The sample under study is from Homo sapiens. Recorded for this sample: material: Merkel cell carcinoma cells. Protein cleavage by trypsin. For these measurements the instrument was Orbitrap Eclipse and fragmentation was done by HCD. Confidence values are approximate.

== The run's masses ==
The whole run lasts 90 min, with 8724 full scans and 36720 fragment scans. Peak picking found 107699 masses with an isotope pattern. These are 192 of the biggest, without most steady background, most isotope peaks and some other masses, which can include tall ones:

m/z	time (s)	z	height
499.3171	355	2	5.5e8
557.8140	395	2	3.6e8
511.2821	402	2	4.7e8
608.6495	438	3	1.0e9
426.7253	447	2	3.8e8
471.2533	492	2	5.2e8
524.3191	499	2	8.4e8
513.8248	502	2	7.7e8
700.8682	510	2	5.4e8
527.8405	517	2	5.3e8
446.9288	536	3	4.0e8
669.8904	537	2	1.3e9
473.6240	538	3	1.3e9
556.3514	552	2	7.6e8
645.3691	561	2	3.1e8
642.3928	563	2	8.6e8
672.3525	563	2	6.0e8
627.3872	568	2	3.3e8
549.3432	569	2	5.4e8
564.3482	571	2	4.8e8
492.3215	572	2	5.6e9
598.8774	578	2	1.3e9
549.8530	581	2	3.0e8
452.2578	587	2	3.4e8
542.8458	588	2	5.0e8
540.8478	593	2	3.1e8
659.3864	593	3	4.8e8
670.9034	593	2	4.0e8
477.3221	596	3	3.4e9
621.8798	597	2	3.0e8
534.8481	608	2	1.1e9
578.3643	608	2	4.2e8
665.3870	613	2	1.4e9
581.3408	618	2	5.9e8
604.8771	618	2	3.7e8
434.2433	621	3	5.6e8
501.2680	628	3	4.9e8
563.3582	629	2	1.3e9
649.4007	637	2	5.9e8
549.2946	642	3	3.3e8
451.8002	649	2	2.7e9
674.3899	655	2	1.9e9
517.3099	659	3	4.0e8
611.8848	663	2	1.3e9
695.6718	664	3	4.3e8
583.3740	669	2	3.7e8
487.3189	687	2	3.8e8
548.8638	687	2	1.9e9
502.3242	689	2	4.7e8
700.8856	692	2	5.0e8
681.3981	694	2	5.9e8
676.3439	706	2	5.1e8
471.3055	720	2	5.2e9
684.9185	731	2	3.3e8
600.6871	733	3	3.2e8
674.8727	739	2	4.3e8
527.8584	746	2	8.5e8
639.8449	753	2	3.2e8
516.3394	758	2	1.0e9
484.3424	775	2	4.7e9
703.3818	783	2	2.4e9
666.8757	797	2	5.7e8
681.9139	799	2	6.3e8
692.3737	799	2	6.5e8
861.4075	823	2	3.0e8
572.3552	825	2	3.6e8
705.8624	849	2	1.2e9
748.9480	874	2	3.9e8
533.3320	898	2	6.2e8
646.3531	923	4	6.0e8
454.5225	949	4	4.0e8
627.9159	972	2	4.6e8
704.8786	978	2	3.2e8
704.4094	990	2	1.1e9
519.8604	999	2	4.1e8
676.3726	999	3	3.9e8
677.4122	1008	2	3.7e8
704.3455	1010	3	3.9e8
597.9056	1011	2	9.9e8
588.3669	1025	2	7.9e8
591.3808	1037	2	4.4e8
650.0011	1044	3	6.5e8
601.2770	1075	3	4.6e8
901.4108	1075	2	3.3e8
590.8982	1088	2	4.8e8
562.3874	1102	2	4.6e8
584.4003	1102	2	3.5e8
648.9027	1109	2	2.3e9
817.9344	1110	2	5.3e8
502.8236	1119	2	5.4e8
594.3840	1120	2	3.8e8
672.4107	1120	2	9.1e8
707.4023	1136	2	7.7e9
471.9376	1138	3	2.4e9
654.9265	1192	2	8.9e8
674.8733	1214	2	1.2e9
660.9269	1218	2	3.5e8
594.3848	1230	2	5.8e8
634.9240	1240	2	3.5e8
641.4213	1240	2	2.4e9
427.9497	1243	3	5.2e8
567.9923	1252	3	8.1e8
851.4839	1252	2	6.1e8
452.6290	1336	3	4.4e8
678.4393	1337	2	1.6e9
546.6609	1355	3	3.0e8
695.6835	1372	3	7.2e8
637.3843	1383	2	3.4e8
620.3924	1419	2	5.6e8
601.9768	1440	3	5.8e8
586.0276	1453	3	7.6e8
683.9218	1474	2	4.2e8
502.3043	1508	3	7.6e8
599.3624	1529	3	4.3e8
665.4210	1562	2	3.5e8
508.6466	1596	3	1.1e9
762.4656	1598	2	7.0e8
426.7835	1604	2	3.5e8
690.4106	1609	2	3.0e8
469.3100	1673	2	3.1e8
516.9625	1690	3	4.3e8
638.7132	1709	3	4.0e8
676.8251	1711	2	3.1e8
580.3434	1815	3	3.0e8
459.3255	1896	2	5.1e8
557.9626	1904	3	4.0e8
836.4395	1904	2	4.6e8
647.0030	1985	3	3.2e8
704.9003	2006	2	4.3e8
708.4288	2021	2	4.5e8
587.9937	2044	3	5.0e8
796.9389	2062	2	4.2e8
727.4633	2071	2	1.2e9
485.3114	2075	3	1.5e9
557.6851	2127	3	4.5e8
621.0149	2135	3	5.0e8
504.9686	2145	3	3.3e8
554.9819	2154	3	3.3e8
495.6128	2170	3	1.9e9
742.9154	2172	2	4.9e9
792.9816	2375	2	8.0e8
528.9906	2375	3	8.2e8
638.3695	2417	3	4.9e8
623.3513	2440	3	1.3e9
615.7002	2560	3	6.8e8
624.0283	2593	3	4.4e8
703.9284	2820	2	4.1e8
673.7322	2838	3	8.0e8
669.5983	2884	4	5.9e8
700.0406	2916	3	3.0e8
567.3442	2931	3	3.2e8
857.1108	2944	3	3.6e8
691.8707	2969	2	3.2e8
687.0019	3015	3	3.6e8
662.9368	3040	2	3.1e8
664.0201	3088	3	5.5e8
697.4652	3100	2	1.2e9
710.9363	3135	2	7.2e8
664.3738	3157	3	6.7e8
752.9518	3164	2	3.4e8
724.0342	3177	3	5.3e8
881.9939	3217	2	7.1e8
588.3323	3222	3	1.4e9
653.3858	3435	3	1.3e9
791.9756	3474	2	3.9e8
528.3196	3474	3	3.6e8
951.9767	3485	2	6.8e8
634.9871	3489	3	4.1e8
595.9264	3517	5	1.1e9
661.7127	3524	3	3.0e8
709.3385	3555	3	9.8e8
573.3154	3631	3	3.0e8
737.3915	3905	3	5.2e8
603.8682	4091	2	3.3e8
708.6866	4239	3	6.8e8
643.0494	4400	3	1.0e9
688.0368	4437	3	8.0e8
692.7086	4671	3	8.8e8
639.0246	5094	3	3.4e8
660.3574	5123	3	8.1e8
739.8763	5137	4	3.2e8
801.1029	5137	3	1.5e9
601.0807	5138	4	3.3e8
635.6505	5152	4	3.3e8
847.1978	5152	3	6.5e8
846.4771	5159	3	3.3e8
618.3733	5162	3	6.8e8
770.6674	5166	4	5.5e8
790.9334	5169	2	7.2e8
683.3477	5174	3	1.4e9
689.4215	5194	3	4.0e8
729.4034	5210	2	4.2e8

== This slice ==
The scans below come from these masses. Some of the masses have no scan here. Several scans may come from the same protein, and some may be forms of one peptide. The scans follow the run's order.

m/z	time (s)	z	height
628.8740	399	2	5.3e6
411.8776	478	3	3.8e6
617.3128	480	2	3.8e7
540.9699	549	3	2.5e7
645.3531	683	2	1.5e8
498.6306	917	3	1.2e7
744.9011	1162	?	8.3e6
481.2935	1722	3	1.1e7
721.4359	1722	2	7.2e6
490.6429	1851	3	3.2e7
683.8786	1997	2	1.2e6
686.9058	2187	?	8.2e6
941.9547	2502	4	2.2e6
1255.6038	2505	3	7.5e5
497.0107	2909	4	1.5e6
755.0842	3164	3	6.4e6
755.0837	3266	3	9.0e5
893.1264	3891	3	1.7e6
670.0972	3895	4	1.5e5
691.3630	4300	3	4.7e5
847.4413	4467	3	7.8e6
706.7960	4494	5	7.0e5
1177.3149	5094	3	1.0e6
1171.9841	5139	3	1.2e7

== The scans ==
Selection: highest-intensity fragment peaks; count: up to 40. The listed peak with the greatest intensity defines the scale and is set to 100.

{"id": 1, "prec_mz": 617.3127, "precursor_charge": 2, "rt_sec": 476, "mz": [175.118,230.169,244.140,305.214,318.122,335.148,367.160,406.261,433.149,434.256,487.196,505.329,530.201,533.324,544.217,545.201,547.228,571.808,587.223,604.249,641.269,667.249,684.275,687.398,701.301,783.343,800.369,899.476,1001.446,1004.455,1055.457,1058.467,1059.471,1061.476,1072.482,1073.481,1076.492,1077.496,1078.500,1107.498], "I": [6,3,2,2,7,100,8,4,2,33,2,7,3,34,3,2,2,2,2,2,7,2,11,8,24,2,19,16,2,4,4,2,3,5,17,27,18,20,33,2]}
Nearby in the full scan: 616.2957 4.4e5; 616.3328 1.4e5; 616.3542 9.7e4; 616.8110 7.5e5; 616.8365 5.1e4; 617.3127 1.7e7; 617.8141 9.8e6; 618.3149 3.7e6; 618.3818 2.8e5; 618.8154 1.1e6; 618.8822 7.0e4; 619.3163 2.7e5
Peak annotations: 175.118 y(1)+, 335.148 y(2)+, 547.228 y(4)+, 604.249 y(5)+, 701.301 y(6)+, 800.369 y(7)+, 434.256 b(1)+, 533.324 b(2)+, 687.398 b(4)+, 899.476 b(6)+, 318.122 y(2)-NH3+, 433.149 y(3)-NH3+, 530.201 y(4)-NH3+, 587.223 y(5)-NH3+, 684.275 y(6)-NH3+, 783.343 y(7)-NH3+, 406.261 a(1)+, 505.329 a(2)+, 367.160 internal PGPD, 305.214 tag ion
Candidate: [TMTpro]-EVPGPDC[Carbamidomethyl]R [0.99]
From: Fascin (FSCN1, Q16658)

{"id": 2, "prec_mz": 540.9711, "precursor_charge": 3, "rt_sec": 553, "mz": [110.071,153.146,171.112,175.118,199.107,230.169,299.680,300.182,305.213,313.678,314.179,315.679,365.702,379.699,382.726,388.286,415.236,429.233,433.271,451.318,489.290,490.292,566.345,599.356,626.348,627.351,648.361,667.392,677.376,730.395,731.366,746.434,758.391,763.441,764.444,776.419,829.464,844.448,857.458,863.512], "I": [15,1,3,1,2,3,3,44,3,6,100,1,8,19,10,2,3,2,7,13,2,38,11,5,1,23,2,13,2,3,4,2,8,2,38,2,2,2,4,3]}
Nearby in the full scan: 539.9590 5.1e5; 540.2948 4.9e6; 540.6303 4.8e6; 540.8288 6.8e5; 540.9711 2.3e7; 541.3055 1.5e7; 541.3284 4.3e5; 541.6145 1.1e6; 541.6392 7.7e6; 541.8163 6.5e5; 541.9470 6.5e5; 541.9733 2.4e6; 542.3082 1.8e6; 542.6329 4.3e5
Peak annotations: 451.318 y(1)+, 566.345 y(2)+, 667.392 y(3)+, 764.444 y(4)+, 382.726 y(4)++, 863.512 y(5)+, 433.271 b(2)+, 490.292 b(3)+, 627.351 b(4)+, 314.179 b(4)++, 758.391 b(5)+, 379.699 b(5)++, 857.458 b(6)+, 429.233 b(6)++, 746.434 y(4)-H2O+, 599.356 a(4)+, 730.395 a(5)+, 829.464 a(6)+, 171.112 internal PT-CO, 199.107 internal PT, 110.071 immonium H, 305.213 tag ion
Candidate: [TMTpro]-GAGHMVPTDK[TMTpro] [0.99]
From: Lysosomal protective protein (CTSA, P10619)

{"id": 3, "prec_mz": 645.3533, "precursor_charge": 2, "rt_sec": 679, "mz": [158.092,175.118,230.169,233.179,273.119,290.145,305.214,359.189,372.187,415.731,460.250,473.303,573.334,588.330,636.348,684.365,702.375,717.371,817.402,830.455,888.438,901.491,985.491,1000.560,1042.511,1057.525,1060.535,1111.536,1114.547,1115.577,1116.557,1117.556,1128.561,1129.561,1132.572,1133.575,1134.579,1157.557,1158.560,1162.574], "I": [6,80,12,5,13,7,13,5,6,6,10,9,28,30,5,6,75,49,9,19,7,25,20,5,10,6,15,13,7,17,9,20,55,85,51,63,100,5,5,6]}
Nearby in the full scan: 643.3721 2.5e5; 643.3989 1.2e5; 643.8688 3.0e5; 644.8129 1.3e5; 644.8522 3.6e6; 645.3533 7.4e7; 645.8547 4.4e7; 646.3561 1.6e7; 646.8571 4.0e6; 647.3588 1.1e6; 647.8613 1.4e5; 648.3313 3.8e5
Peak annotations: 175.118 y(1)+, 290.145 y(2)+, 460.250 y(4)+, 573.334 y(5)+, 702.375 y(6)+, 817.402 y(7)+, 888.438 y(8)+, 473.303 b(2)+, 588.330 b(3)+, 717.371 b(4)+, 830.455 b(5)+, 901.491 b(6)+, 1000.560 b(7)+, 1115.577 b(8)+, 158.092 y(1)-NH3+, 273.119 y(2)-NH3+, 372.187 y(3)-NH3+, 684.365 y(6)-H2O+, 636.348 precursor-H2O++, 305.214 tag ion
Candidate: [TMTpro]-PADEIAVDR [0.99]
From: Fascin (FSCN1, Q16658)

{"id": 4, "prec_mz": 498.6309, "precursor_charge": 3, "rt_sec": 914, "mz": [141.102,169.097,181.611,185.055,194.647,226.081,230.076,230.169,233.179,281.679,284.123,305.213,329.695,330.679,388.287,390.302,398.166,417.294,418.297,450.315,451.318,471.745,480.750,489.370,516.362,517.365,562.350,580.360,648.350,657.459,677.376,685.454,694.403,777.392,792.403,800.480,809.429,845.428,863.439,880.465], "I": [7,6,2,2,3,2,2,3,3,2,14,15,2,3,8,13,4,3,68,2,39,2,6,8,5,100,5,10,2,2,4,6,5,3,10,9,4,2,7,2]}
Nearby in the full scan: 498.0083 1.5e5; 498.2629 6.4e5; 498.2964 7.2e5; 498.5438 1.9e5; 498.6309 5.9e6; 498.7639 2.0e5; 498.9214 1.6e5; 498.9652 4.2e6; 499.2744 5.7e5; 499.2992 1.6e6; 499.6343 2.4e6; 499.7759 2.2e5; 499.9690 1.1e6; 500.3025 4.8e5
Peak annotations: 451.318 y(1)+, 580.360 y(2)+, 694.403 y(3)+, 809.429 y(4)+, 880.465 y(5)+, 418.297 b(1)+, 517.365 b(2)+, 685.454 b(4)+, 800.480 b(5)+, 562.350 y(2)-H2O+, 281.679 y(2)-H2O++, 677.376 y(3)-NH3+, 792.403 y(4)-NH3+, 863.439 y(5)-NH3+, 480.750 y(6)-NH3++, 390.302 a(1)+, 489.370 a(2)+, 657.459 a(4)+, 141.102 internal PA-CO, 169.097 internal PA, 230.076 internal DN, 284.123 internal PAD, 398.166 internal PADN, 305.213 tag ion
Candidate: [TMTpro]-LVPADNEK[TMTpro] [0.99]
From: Dihydrolipoyllysine-residue acetyltransferase component of pyruvate dehydrogenase complex, mitochondrial (DLAT, P10515)

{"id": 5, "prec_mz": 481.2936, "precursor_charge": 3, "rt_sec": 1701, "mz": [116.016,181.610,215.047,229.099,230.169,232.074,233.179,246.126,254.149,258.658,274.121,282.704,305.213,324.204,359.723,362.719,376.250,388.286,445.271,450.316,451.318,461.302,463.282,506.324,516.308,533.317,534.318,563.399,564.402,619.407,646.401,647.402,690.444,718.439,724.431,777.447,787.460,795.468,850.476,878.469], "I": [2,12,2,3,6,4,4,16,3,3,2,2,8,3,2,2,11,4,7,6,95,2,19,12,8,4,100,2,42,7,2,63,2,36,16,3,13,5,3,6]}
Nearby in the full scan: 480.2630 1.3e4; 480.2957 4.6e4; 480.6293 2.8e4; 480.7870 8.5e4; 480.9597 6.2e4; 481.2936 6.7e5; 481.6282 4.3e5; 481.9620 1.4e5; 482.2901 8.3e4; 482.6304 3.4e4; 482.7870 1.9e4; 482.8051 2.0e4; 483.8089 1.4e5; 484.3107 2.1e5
Peak annotations: 451.318 y(1)+, 564.402 y(2)+, 282.704 y(2)++, 724.431 y(3)+, 362.719 y(3)++, 795.468 y(4)+, 376.250 b(1)+, 463.282 b(2)+, 534.318 b(3)+, 647.402 b(4)+, 718.439 b(5)+, 878.469 b(6)+, 445.271 b(2)-H2O+, 516.308 b(3)-H2O+, 506.324 a(3)+, 619.407 a(4)+, 690.444 a(5)+, 850.476 a(6)+, 232.074 internal AC[Carbamidomethyl], 246.126 internal C[Carbamidomethyl]L-CO, 274.121 internal C[Carbamidomethyl]L, 305.213 tag ion
Candidate: [TMTpro]-ASALAC[Carbamidomethyl]LK[TMTpro] [0.99]
From: Dihydrolipoyllysine-residue acetyltransferase component of pyruvate dehydrogenase complex, mitochondrial (DLAT, P10515)

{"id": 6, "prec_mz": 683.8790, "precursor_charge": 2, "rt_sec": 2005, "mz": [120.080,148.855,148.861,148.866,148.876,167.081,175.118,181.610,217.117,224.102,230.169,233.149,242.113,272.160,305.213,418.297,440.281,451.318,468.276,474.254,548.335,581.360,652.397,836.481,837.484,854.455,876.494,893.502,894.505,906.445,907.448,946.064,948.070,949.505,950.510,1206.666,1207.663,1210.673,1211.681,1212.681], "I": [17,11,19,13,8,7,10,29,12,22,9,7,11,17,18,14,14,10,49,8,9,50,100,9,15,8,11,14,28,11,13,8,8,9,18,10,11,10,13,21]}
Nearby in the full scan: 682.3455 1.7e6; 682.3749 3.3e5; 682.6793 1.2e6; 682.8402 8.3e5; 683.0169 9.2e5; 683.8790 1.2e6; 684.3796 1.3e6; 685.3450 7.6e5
Peak annotations: 233.149 y(2)+, 474.254 y(5)+, 468.276 b(1)+, 581.360 b(2)+, 652.397 b(3)+, 836.481 b(5)+, 893.502 b(6)+, 272.160 y(3)-H2O+, 440.281 a(1)+, 224.102 internal PSG-H2O, 242.113 internal PSG, 305.213 tag ion
Candidate: [TMTpro]-YLAPSGPSGTL [0.99]
From: Fascin (FSCN1, Q16658)

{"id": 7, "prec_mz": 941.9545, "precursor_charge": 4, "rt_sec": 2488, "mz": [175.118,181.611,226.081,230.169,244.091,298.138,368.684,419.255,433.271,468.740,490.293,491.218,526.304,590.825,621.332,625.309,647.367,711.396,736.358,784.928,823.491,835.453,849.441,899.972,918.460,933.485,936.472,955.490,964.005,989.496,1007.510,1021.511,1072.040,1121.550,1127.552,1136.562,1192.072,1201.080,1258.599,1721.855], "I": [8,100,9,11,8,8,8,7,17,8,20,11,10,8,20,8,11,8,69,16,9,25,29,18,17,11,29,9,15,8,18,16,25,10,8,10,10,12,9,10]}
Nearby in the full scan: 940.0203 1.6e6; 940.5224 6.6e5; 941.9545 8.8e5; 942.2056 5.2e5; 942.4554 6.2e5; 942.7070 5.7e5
Peak annotations: 823.491 y(4)+, 526.304 y(6)++, 590.825 y(7)++, 647.367 y(8)++, 711.396 y(9)++, 784.928 y(10)++, 835.453 y(11)++, 899.972 y(12)++, 964.005 y(13)++, 1021.511 y(14)++, 1072.040 y(15)++, 1136.562 y(16)++, 1201.080 y(17)++, 1258.599 y(18)++, 433.271 b(1)+, 490.293 b(2)+, 621.332 b(3)+, 736.358 b(4)+, 849.441 b(5)+, 936.472 b(6)+, 1007.510 b(7)+, 1121.550 b(8)+, 955.490 y(13)-NH3++, 1127.552 y(16)-H2O++, 1192.072 y(17)-H2O++, 918.460 b(6)-H2O+, 989.496 b(7)-H2O+, 244.091 internal QD
Candidate: [TMTpro]-QGMDLSANQDEETDQETFQLEIDRDTK[TMTpro] [0.99]
From: Fascin (FSCN1, Q16658)

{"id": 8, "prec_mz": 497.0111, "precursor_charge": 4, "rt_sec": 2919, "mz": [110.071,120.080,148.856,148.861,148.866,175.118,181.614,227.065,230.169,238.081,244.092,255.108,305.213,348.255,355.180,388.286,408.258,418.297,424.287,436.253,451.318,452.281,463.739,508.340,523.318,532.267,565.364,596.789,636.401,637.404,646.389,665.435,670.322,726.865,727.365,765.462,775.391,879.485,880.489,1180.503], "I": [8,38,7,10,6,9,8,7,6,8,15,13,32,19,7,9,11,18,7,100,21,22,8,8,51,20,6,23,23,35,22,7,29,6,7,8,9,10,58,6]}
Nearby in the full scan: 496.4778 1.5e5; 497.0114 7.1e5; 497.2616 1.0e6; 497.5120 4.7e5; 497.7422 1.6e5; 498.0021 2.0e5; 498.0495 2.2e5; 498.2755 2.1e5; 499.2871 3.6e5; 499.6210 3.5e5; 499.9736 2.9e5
Peak annotations: no ion series assigned
Candidate: not identified

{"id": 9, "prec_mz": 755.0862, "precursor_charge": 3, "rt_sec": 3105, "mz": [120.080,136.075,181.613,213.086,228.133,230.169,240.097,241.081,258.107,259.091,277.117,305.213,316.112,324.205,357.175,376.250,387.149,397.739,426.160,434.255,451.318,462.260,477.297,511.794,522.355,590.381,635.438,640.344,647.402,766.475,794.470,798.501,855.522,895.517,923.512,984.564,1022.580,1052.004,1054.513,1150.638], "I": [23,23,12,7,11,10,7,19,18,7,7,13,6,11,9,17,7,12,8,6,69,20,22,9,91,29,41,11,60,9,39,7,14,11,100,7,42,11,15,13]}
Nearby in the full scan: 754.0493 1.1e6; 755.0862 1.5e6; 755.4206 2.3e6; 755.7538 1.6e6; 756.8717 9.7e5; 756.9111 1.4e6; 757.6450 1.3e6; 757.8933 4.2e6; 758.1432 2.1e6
Peak annotations: 451.318 y(1)+, 522.355 y(2)+, 635.438 y(3)+, 798.501 y(4)+, 855.522 y(5)+, 984.564 y(6)+, 376.250 b(1)+, 477.297 b(2)+, 590.381 b(3)+, 647.402 b(4)+, 794.470 b(5)+, 923.512 b(6)+, 1022.580 b(7)+, 1150.638 b(8)+, 766.475 a(5)+, 895.517 a(6)+, 228.133 internal VQ, 240.097 internal QE-H2O, 241.081 internal EE-H2O, 258.107 internal QE, 259.091 internal EE, 277.117 internal FE, 316.112 internal EEG, 357.175 internal EVQ, 387.149 internal QEE, 120.080 immonium F, 136.075 immonium Y, 305.213 tag ion
Candidate: [TMTpro]-ATIGFEVQEEGYLAK[TMTpro] [0.99]
From: Dihydrolipoyllysine-residue acetyltransferase component of pyruvate dehydrogenase complex, mitochondrial (DLAT, P10515)

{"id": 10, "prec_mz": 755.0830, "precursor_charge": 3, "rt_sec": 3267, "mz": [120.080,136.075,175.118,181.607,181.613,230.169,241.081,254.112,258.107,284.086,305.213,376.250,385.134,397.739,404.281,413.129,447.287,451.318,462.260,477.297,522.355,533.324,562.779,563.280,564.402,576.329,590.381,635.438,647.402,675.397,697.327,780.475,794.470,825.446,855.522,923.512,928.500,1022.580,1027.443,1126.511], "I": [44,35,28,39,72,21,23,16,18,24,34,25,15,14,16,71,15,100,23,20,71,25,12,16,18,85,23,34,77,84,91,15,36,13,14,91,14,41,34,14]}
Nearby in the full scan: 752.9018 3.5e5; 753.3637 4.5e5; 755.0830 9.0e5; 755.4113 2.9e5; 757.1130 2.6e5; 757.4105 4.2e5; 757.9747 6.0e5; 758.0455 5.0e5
The same precursor as scan 9, but 3 min later. Shared peaks include scan 9's b(4)+, b(5)+, b(6)+, b(7)+, y(1)+, y(2)+, y(3)+ and y(5)+.
Peak annotations: 451.318 y(1)+, 522.355 y(2)+, 635.438 y(3)+, 855.522 y(5)+, 376.250 b(1)+, 477.297 b(2)+, 590.381 b(3)+, 647.402 b(4)+, 794.470 b(5)+, 923.512 b(6)+, 1022.580 b(7)+, 258.107 internal QE, 120.080 immonium F, 136.075 immonium Y, 305.213 tag ion
Candidate: [TMTpro]-ATIGFEVQEEGYLAK[TMTpro] [0.99]
From: Dihydrolipoyllysine-residue acetyltransferase component of pyruvate dehydrogenase complex, mitochondrial (DLAT, P10515)

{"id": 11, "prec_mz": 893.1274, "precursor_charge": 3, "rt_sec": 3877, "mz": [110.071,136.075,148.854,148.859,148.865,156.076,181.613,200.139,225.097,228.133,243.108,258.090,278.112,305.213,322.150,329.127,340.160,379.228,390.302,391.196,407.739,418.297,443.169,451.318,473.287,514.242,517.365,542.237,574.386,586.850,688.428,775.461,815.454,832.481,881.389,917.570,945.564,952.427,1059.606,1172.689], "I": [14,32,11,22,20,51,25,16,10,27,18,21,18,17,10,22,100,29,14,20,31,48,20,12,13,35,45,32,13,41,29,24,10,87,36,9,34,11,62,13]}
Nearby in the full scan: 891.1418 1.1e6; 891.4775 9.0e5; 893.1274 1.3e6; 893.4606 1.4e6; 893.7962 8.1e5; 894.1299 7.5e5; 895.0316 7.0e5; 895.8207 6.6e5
Peak annotations: 156.076 y(1)+, 243.108 y(2)+, 340.160 y(3)+, 881.389 y(9)+, 952.427 y(10)+, 418.297 b(1)+, 517.365 b(2)+, 574.386 b(3)+, 688.428 b(4)+, 775.461 b(5)+, 832.481 b(6)+, 945.564 b(7)+, 1059.606 b(8)+, 1172.689 b(9)+, 225.097 y(2)-H2O+, 322.150 y(3)-H2O+, 815.454 b(6)-NH3+, 390.302 a(1)+, 917.570 a(7)+, 200.139 internal LN-CO, 228.133 internal LN, 258.090 internal PC[Carbamidomethyl], 278.112 internal YN, 329.127 internal APC[Carbamidomethyl], 391.196 internal NIY, 443.169 internal PC[Carbamidomethyl]AGG, 542.237 internal PC[Carbamidomethyl]AGGV, 110.071 immonium H, 136.075 immonium Y, 305.213 tag ion
Candidate: [TMTpro]-IVGNSGLNIYNLYAPC[Carbamidomethyl]AGGVPSH [0.99]
From: Lysosomal protective protein (CTSA, P10619)

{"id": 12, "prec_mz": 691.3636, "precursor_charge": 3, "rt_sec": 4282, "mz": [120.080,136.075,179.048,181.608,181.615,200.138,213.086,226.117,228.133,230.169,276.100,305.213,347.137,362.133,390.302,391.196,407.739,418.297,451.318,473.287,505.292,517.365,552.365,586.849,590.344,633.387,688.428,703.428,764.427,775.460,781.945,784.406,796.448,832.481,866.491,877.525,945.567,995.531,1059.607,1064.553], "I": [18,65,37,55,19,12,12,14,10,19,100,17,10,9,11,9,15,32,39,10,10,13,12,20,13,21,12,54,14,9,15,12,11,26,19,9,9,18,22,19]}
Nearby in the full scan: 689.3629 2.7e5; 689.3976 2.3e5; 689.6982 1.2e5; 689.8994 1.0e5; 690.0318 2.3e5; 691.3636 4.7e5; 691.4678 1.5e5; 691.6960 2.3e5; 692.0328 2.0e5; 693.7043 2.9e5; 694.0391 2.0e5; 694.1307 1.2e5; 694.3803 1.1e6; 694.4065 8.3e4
Against scan 11, the neutral mass is about 605.29 Da lighter. Shared peaks include that scan's b(1)+, b(2)+, b(4)+, b(5)+, b(6)+, b(7)+ and b(8)+. Shifted by that mass: that scan's y(9)+ to 276.100 (y(2)+ here), y(10)+ to 347.137 (y(3)+ here).
Peak annotations: 179.048 y(1)+, 276.100 y(2)+, 347.137 y(3)+, 418.297 b(1)+, 517.365 b(2)+, 688.428 b(4)+, 775.460 b(5)+, 832.481 b(6)+, 945.567 b(7)+, 1059.607 b(8)+, 390.302 a(1)+, 200.138 internal LN-CO, 228.133 internal LN, 391.196 internal NIY, 136.075 immonium Y, 305.213 tag ion
Candidate: [TMTpro]-IVGNSGLNIYNLYAPC[Carbamidomethyl] [0.99]
From: Lysosomal protective protein (CTSA, P10619)

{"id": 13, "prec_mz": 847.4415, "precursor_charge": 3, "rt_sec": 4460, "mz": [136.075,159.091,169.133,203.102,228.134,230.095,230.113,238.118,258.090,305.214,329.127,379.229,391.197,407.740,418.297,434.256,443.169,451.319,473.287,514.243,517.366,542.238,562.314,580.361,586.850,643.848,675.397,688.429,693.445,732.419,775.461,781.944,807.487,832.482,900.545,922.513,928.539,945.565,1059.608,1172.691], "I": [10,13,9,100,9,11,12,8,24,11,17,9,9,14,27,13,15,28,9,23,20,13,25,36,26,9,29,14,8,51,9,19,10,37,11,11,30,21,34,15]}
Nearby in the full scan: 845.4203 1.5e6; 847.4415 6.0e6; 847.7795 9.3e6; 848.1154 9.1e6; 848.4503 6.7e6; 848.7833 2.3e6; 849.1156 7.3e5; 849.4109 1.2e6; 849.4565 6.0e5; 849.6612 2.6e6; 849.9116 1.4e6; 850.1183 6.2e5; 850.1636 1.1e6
Against scan 11, this peptide measures about 137.06 Da lighter. Shared peaks include scan 11's b(1)+, b(2)+, b(4)+, b(5)+, b(6)+, b(7)+, b(8)+ and b(9)+. Shifted by that mass: scan 11's y(3)+ to 203.102 (y(2)+ here).
Peak annotations: 203.102 y(2)+, 418.297 b(1)+, 517.366 b(2)+, 688.429 b(4)+, 775.461 b(5)+, 832.482 b(6)+, 945.565 b(7)+, 1059.608 b(8)+, 1172.691 b(9)+, 928.539 b(7)-NH3+, 329.127 internal APC[Carbamidomethyl], 391.197 internal NIY, 443.169 internal PC[Carbamidomethyl]AGG, 542.238 internal PC[Carbamidomethyl]AGGV, 136.075 immonium Y, 305.214 tag ion
Candidate: [TMTpro]-IVGNSGLNIYNLYAPC[Carbamidomethyl]AGGVPS [0.90]
From: Lysosomal protective protein (CTSA, P10619)

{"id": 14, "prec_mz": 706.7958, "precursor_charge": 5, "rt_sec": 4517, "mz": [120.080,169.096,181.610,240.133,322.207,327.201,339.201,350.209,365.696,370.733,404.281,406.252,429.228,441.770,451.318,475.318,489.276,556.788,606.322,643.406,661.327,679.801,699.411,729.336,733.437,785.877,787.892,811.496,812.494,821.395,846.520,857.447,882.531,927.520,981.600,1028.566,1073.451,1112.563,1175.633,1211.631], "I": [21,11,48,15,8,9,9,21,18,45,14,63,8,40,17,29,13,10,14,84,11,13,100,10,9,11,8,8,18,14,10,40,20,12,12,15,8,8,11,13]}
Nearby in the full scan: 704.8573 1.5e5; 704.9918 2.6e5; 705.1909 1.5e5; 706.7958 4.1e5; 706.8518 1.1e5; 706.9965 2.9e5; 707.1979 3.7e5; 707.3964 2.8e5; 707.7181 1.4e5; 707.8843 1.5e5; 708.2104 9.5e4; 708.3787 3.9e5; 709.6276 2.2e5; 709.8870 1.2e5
Peak annotations: 489.276 y(4)+, 699.411 y(6)+, 350.209 y(6)++, 812.494 y(7)+, 927.520 y(8)+, 1028.566 y(9)+, 1175.633 y(10)+, 404.281 b(1)+, 475.318 b(2)+, 643.406 b(4)+, 811.496 b(6)+, 882.531 b(7)+, 981.600 b(8)+, 169.096 internal AP, 240.133 internal APA, 339.201 internal PAAV, 120.080 immonium F
Candidate: [TMTpro]-VAPAPAAVVPPTGPGM[Oxidation]APVPTGVFTDIPISNIR [0.90]
From: Dihydrolipoyllysine-residue acetyltransferase component of pyruvate dehydrogenase complex, mitochondrial (DLAT, P10515)

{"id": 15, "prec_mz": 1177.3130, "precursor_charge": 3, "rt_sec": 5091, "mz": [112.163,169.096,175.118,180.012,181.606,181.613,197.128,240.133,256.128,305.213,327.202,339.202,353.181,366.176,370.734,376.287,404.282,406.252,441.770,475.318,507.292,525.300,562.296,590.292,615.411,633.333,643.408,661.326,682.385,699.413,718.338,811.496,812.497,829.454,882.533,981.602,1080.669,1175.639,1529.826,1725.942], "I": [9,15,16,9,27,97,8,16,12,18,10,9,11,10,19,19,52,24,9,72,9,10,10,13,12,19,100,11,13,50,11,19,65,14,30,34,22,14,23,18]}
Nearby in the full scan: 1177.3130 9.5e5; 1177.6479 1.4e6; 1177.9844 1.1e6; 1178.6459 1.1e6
Same neutral mass as scan 14, in a different charge state, but 10 min later. Recurring here: scan 14's b(2)+, b(4)+, b(6)+, b(7)+, b(8)+, y(6)+, y(7)+ and y(10)+.
Peak annotations: 175.118 y(1)+, 699.413 y(6)+, 812.497 y(7)+, 1175.639 y(10)+, 1529.826 y(14)+, 1725.942 y(16)+, 404.282 b(1)+, 475.318 b(2)+, 643.408 b(4)+, 811.496 b(6)+, 882.533 b(7)+, 981.602 b(8)+, 1080.669 b(9)+, 682.385 y(6)-NH3+, 376.287 a(1)+, 615.411 a(4)+, 169.096 internal AP, 197.128 internal VP, 240.133 internal APA, 256.128 internal PTG, 339.202 internal PAAV, 353.181 internal PPTG, 507.292 internal PAPAAV, 525.300 internal PISNI, 305.213 tag ion
Candidate: [TMTpro]-VAPAPAAVVPPTGPGM[Oxidation]APVPTGVFTDIPISNIR [0.90]
From: Dihydrolipoyllysine-residue acetyltransferase component of pyruvate dehydrogenase complex, mitochondrial (DLAT, P10515)

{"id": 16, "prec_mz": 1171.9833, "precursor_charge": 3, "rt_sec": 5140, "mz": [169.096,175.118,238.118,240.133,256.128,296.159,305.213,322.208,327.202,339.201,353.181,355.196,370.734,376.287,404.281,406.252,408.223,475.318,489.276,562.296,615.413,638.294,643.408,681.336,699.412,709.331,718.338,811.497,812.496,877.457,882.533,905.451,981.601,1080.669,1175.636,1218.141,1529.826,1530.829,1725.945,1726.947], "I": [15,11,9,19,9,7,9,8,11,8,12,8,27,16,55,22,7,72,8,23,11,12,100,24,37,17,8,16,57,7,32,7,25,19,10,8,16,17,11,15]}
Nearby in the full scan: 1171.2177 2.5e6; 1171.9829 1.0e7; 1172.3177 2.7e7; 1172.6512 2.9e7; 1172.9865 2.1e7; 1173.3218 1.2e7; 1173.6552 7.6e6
Against scan 15, this peptide measures about 15.99 Da lighter. The peaks in common include that scan's b(8)+, b(9)+, y(1)+, y(6)+, y(7)+, y(10)+, y(14)+ and y(16)+.
Peak annotations: 175.118 y(1)+, 489.276 y(4)+, 699.412 y(6)+, 812.496 y(7)+, 1175.636 y(10)+, 1529.826 y(14)+, 1725.945 y(16)+, 404.281 b(1)+, 475.318 b(2)+, 643.408 b(4)+, 811.497 b(6)+, 882.533 b(7)+, 981.601 b(8)+, 1080.669 b(9)+, 376.287 a(1)+, 615.413 a(4)+, 169.096 internal AP, 238.118 internal PTG-H2O, 240.133 internal APA, 256.128 internal PTG, 296.159 internal PPT, 339.201 internal PAAV, 353.181 internal PPTG, 355.196 internal VPTG, 408.223 internal PAPAA, 305.213 tag ion, 1530.829 y(14)+ 13C, 1726.947 y(16)+ 13C
Candidate: [TMTpro]-VAPAPAAVVPPTGPGMAPVPTGVFTDIPISNIR [0.90]
From: Dihydrolipoyllysine-residue acetyltransferase component of pyruvate dehydrogenase complex, mitochondrial (DLAT, P10515)

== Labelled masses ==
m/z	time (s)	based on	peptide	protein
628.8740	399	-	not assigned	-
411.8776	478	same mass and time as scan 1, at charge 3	[TMTpro]-EVPGPDC[Carbamidomethyl]R	FSCN1
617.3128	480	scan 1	[TMTpro]-EVPGPDC[Carbamidomethyl]R	FSCN1
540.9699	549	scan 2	[TMTpro]-GAGHMVPTDK[TMTpro]	CTSA
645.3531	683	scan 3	[TMTpro]-PADEIAVDR	FSCN1
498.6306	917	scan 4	[TMTpro]-LVPADNEK[TMTpro]	DLAT
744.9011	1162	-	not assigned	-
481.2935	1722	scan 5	[TMTpro]-ASALAC[Carbamidomethyl]LK[TMTpro]	DLAT
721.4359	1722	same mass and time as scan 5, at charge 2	[TMTpro]-ASALAC[Carbamidomethyl]LK[TMTpro]	DLAT
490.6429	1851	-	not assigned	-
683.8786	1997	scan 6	[TMTpro]-YLAPSGPSGTL	FSCN1
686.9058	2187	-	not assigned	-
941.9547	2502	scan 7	[TMTpro]-QGMDLSANQDEETDQETFQLEIDRDTK[TMTpro]	FSCN1
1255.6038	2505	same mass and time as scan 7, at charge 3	[TMTpro]-QGMDLSANQDEETDQETFQLEIDRDTK[TMTpro]	FSCN1
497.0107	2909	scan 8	not assigned	-
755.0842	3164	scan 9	[TMTpro]-ATIGFEVQEEGYLAK[TMTpro]	DLAT
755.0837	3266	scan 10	[TMTpro]-ATIGFEVQEEGYLAK[TMTpro]	DLAT
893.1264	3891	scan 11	[TMTpro]-IVGNSGLNIYNLYAPC[Carbamidomethyl]AGGVPSH	CTSA
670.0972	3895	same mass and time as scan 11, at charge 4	[TMTpro]-IVGNSGLNIYNLYAPC[Carbamidomethyl]AGGVPSH	CTSA
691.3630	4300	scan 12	[TMTpro]-IVGNSGLNIYNLYAPC[Carbamidomethyl]	CTSA
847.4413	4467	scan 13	[TMTpro]-IVGNSGLNIYNLYAPC[Carbamidomethyl]AGGVPS	CTSA
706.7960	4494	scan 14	[TMTpro]-VAPAPAAVVPPTGPGM[Oxidation]APVPTGVFTDIPISNIR	DLAT
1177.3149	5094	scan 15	[TMTpro]-VAPAPAAVVPPTGPGM[Oxidation]APVPTGVFTDIPISNIR	DLAT
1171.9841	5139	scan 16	[TMTpro]-VAPAPAAVVPPTGPGMAPVPTGVFTDIPISNIR	DLAT

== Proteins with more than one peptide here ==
- Scans 1, 3, 6 and 7: 4 peptides of Fascin (FSCN1, Q16658). These scans cover residues 83-90, 159-167, 230-240 and 277-303 of its 493 residues.
- Scans 2, 11, 12 and 13: 4 peptides of Lysosomal protective protein (CTSA, P10619). These scans cover residues 266-288 and 454-463 of its 480 residues.
- Scans 4, 5, 9, 10, 14, 15 and 16: 4 peptides of Dihydrolipoyllysine-residue acetyltransferase component of pyruvate dehydrogenase complex, mitochondrial (DLAT, P10515). These scans cover residues 260-274, 397-429, 483-490 and 597-604 of its 647 residues.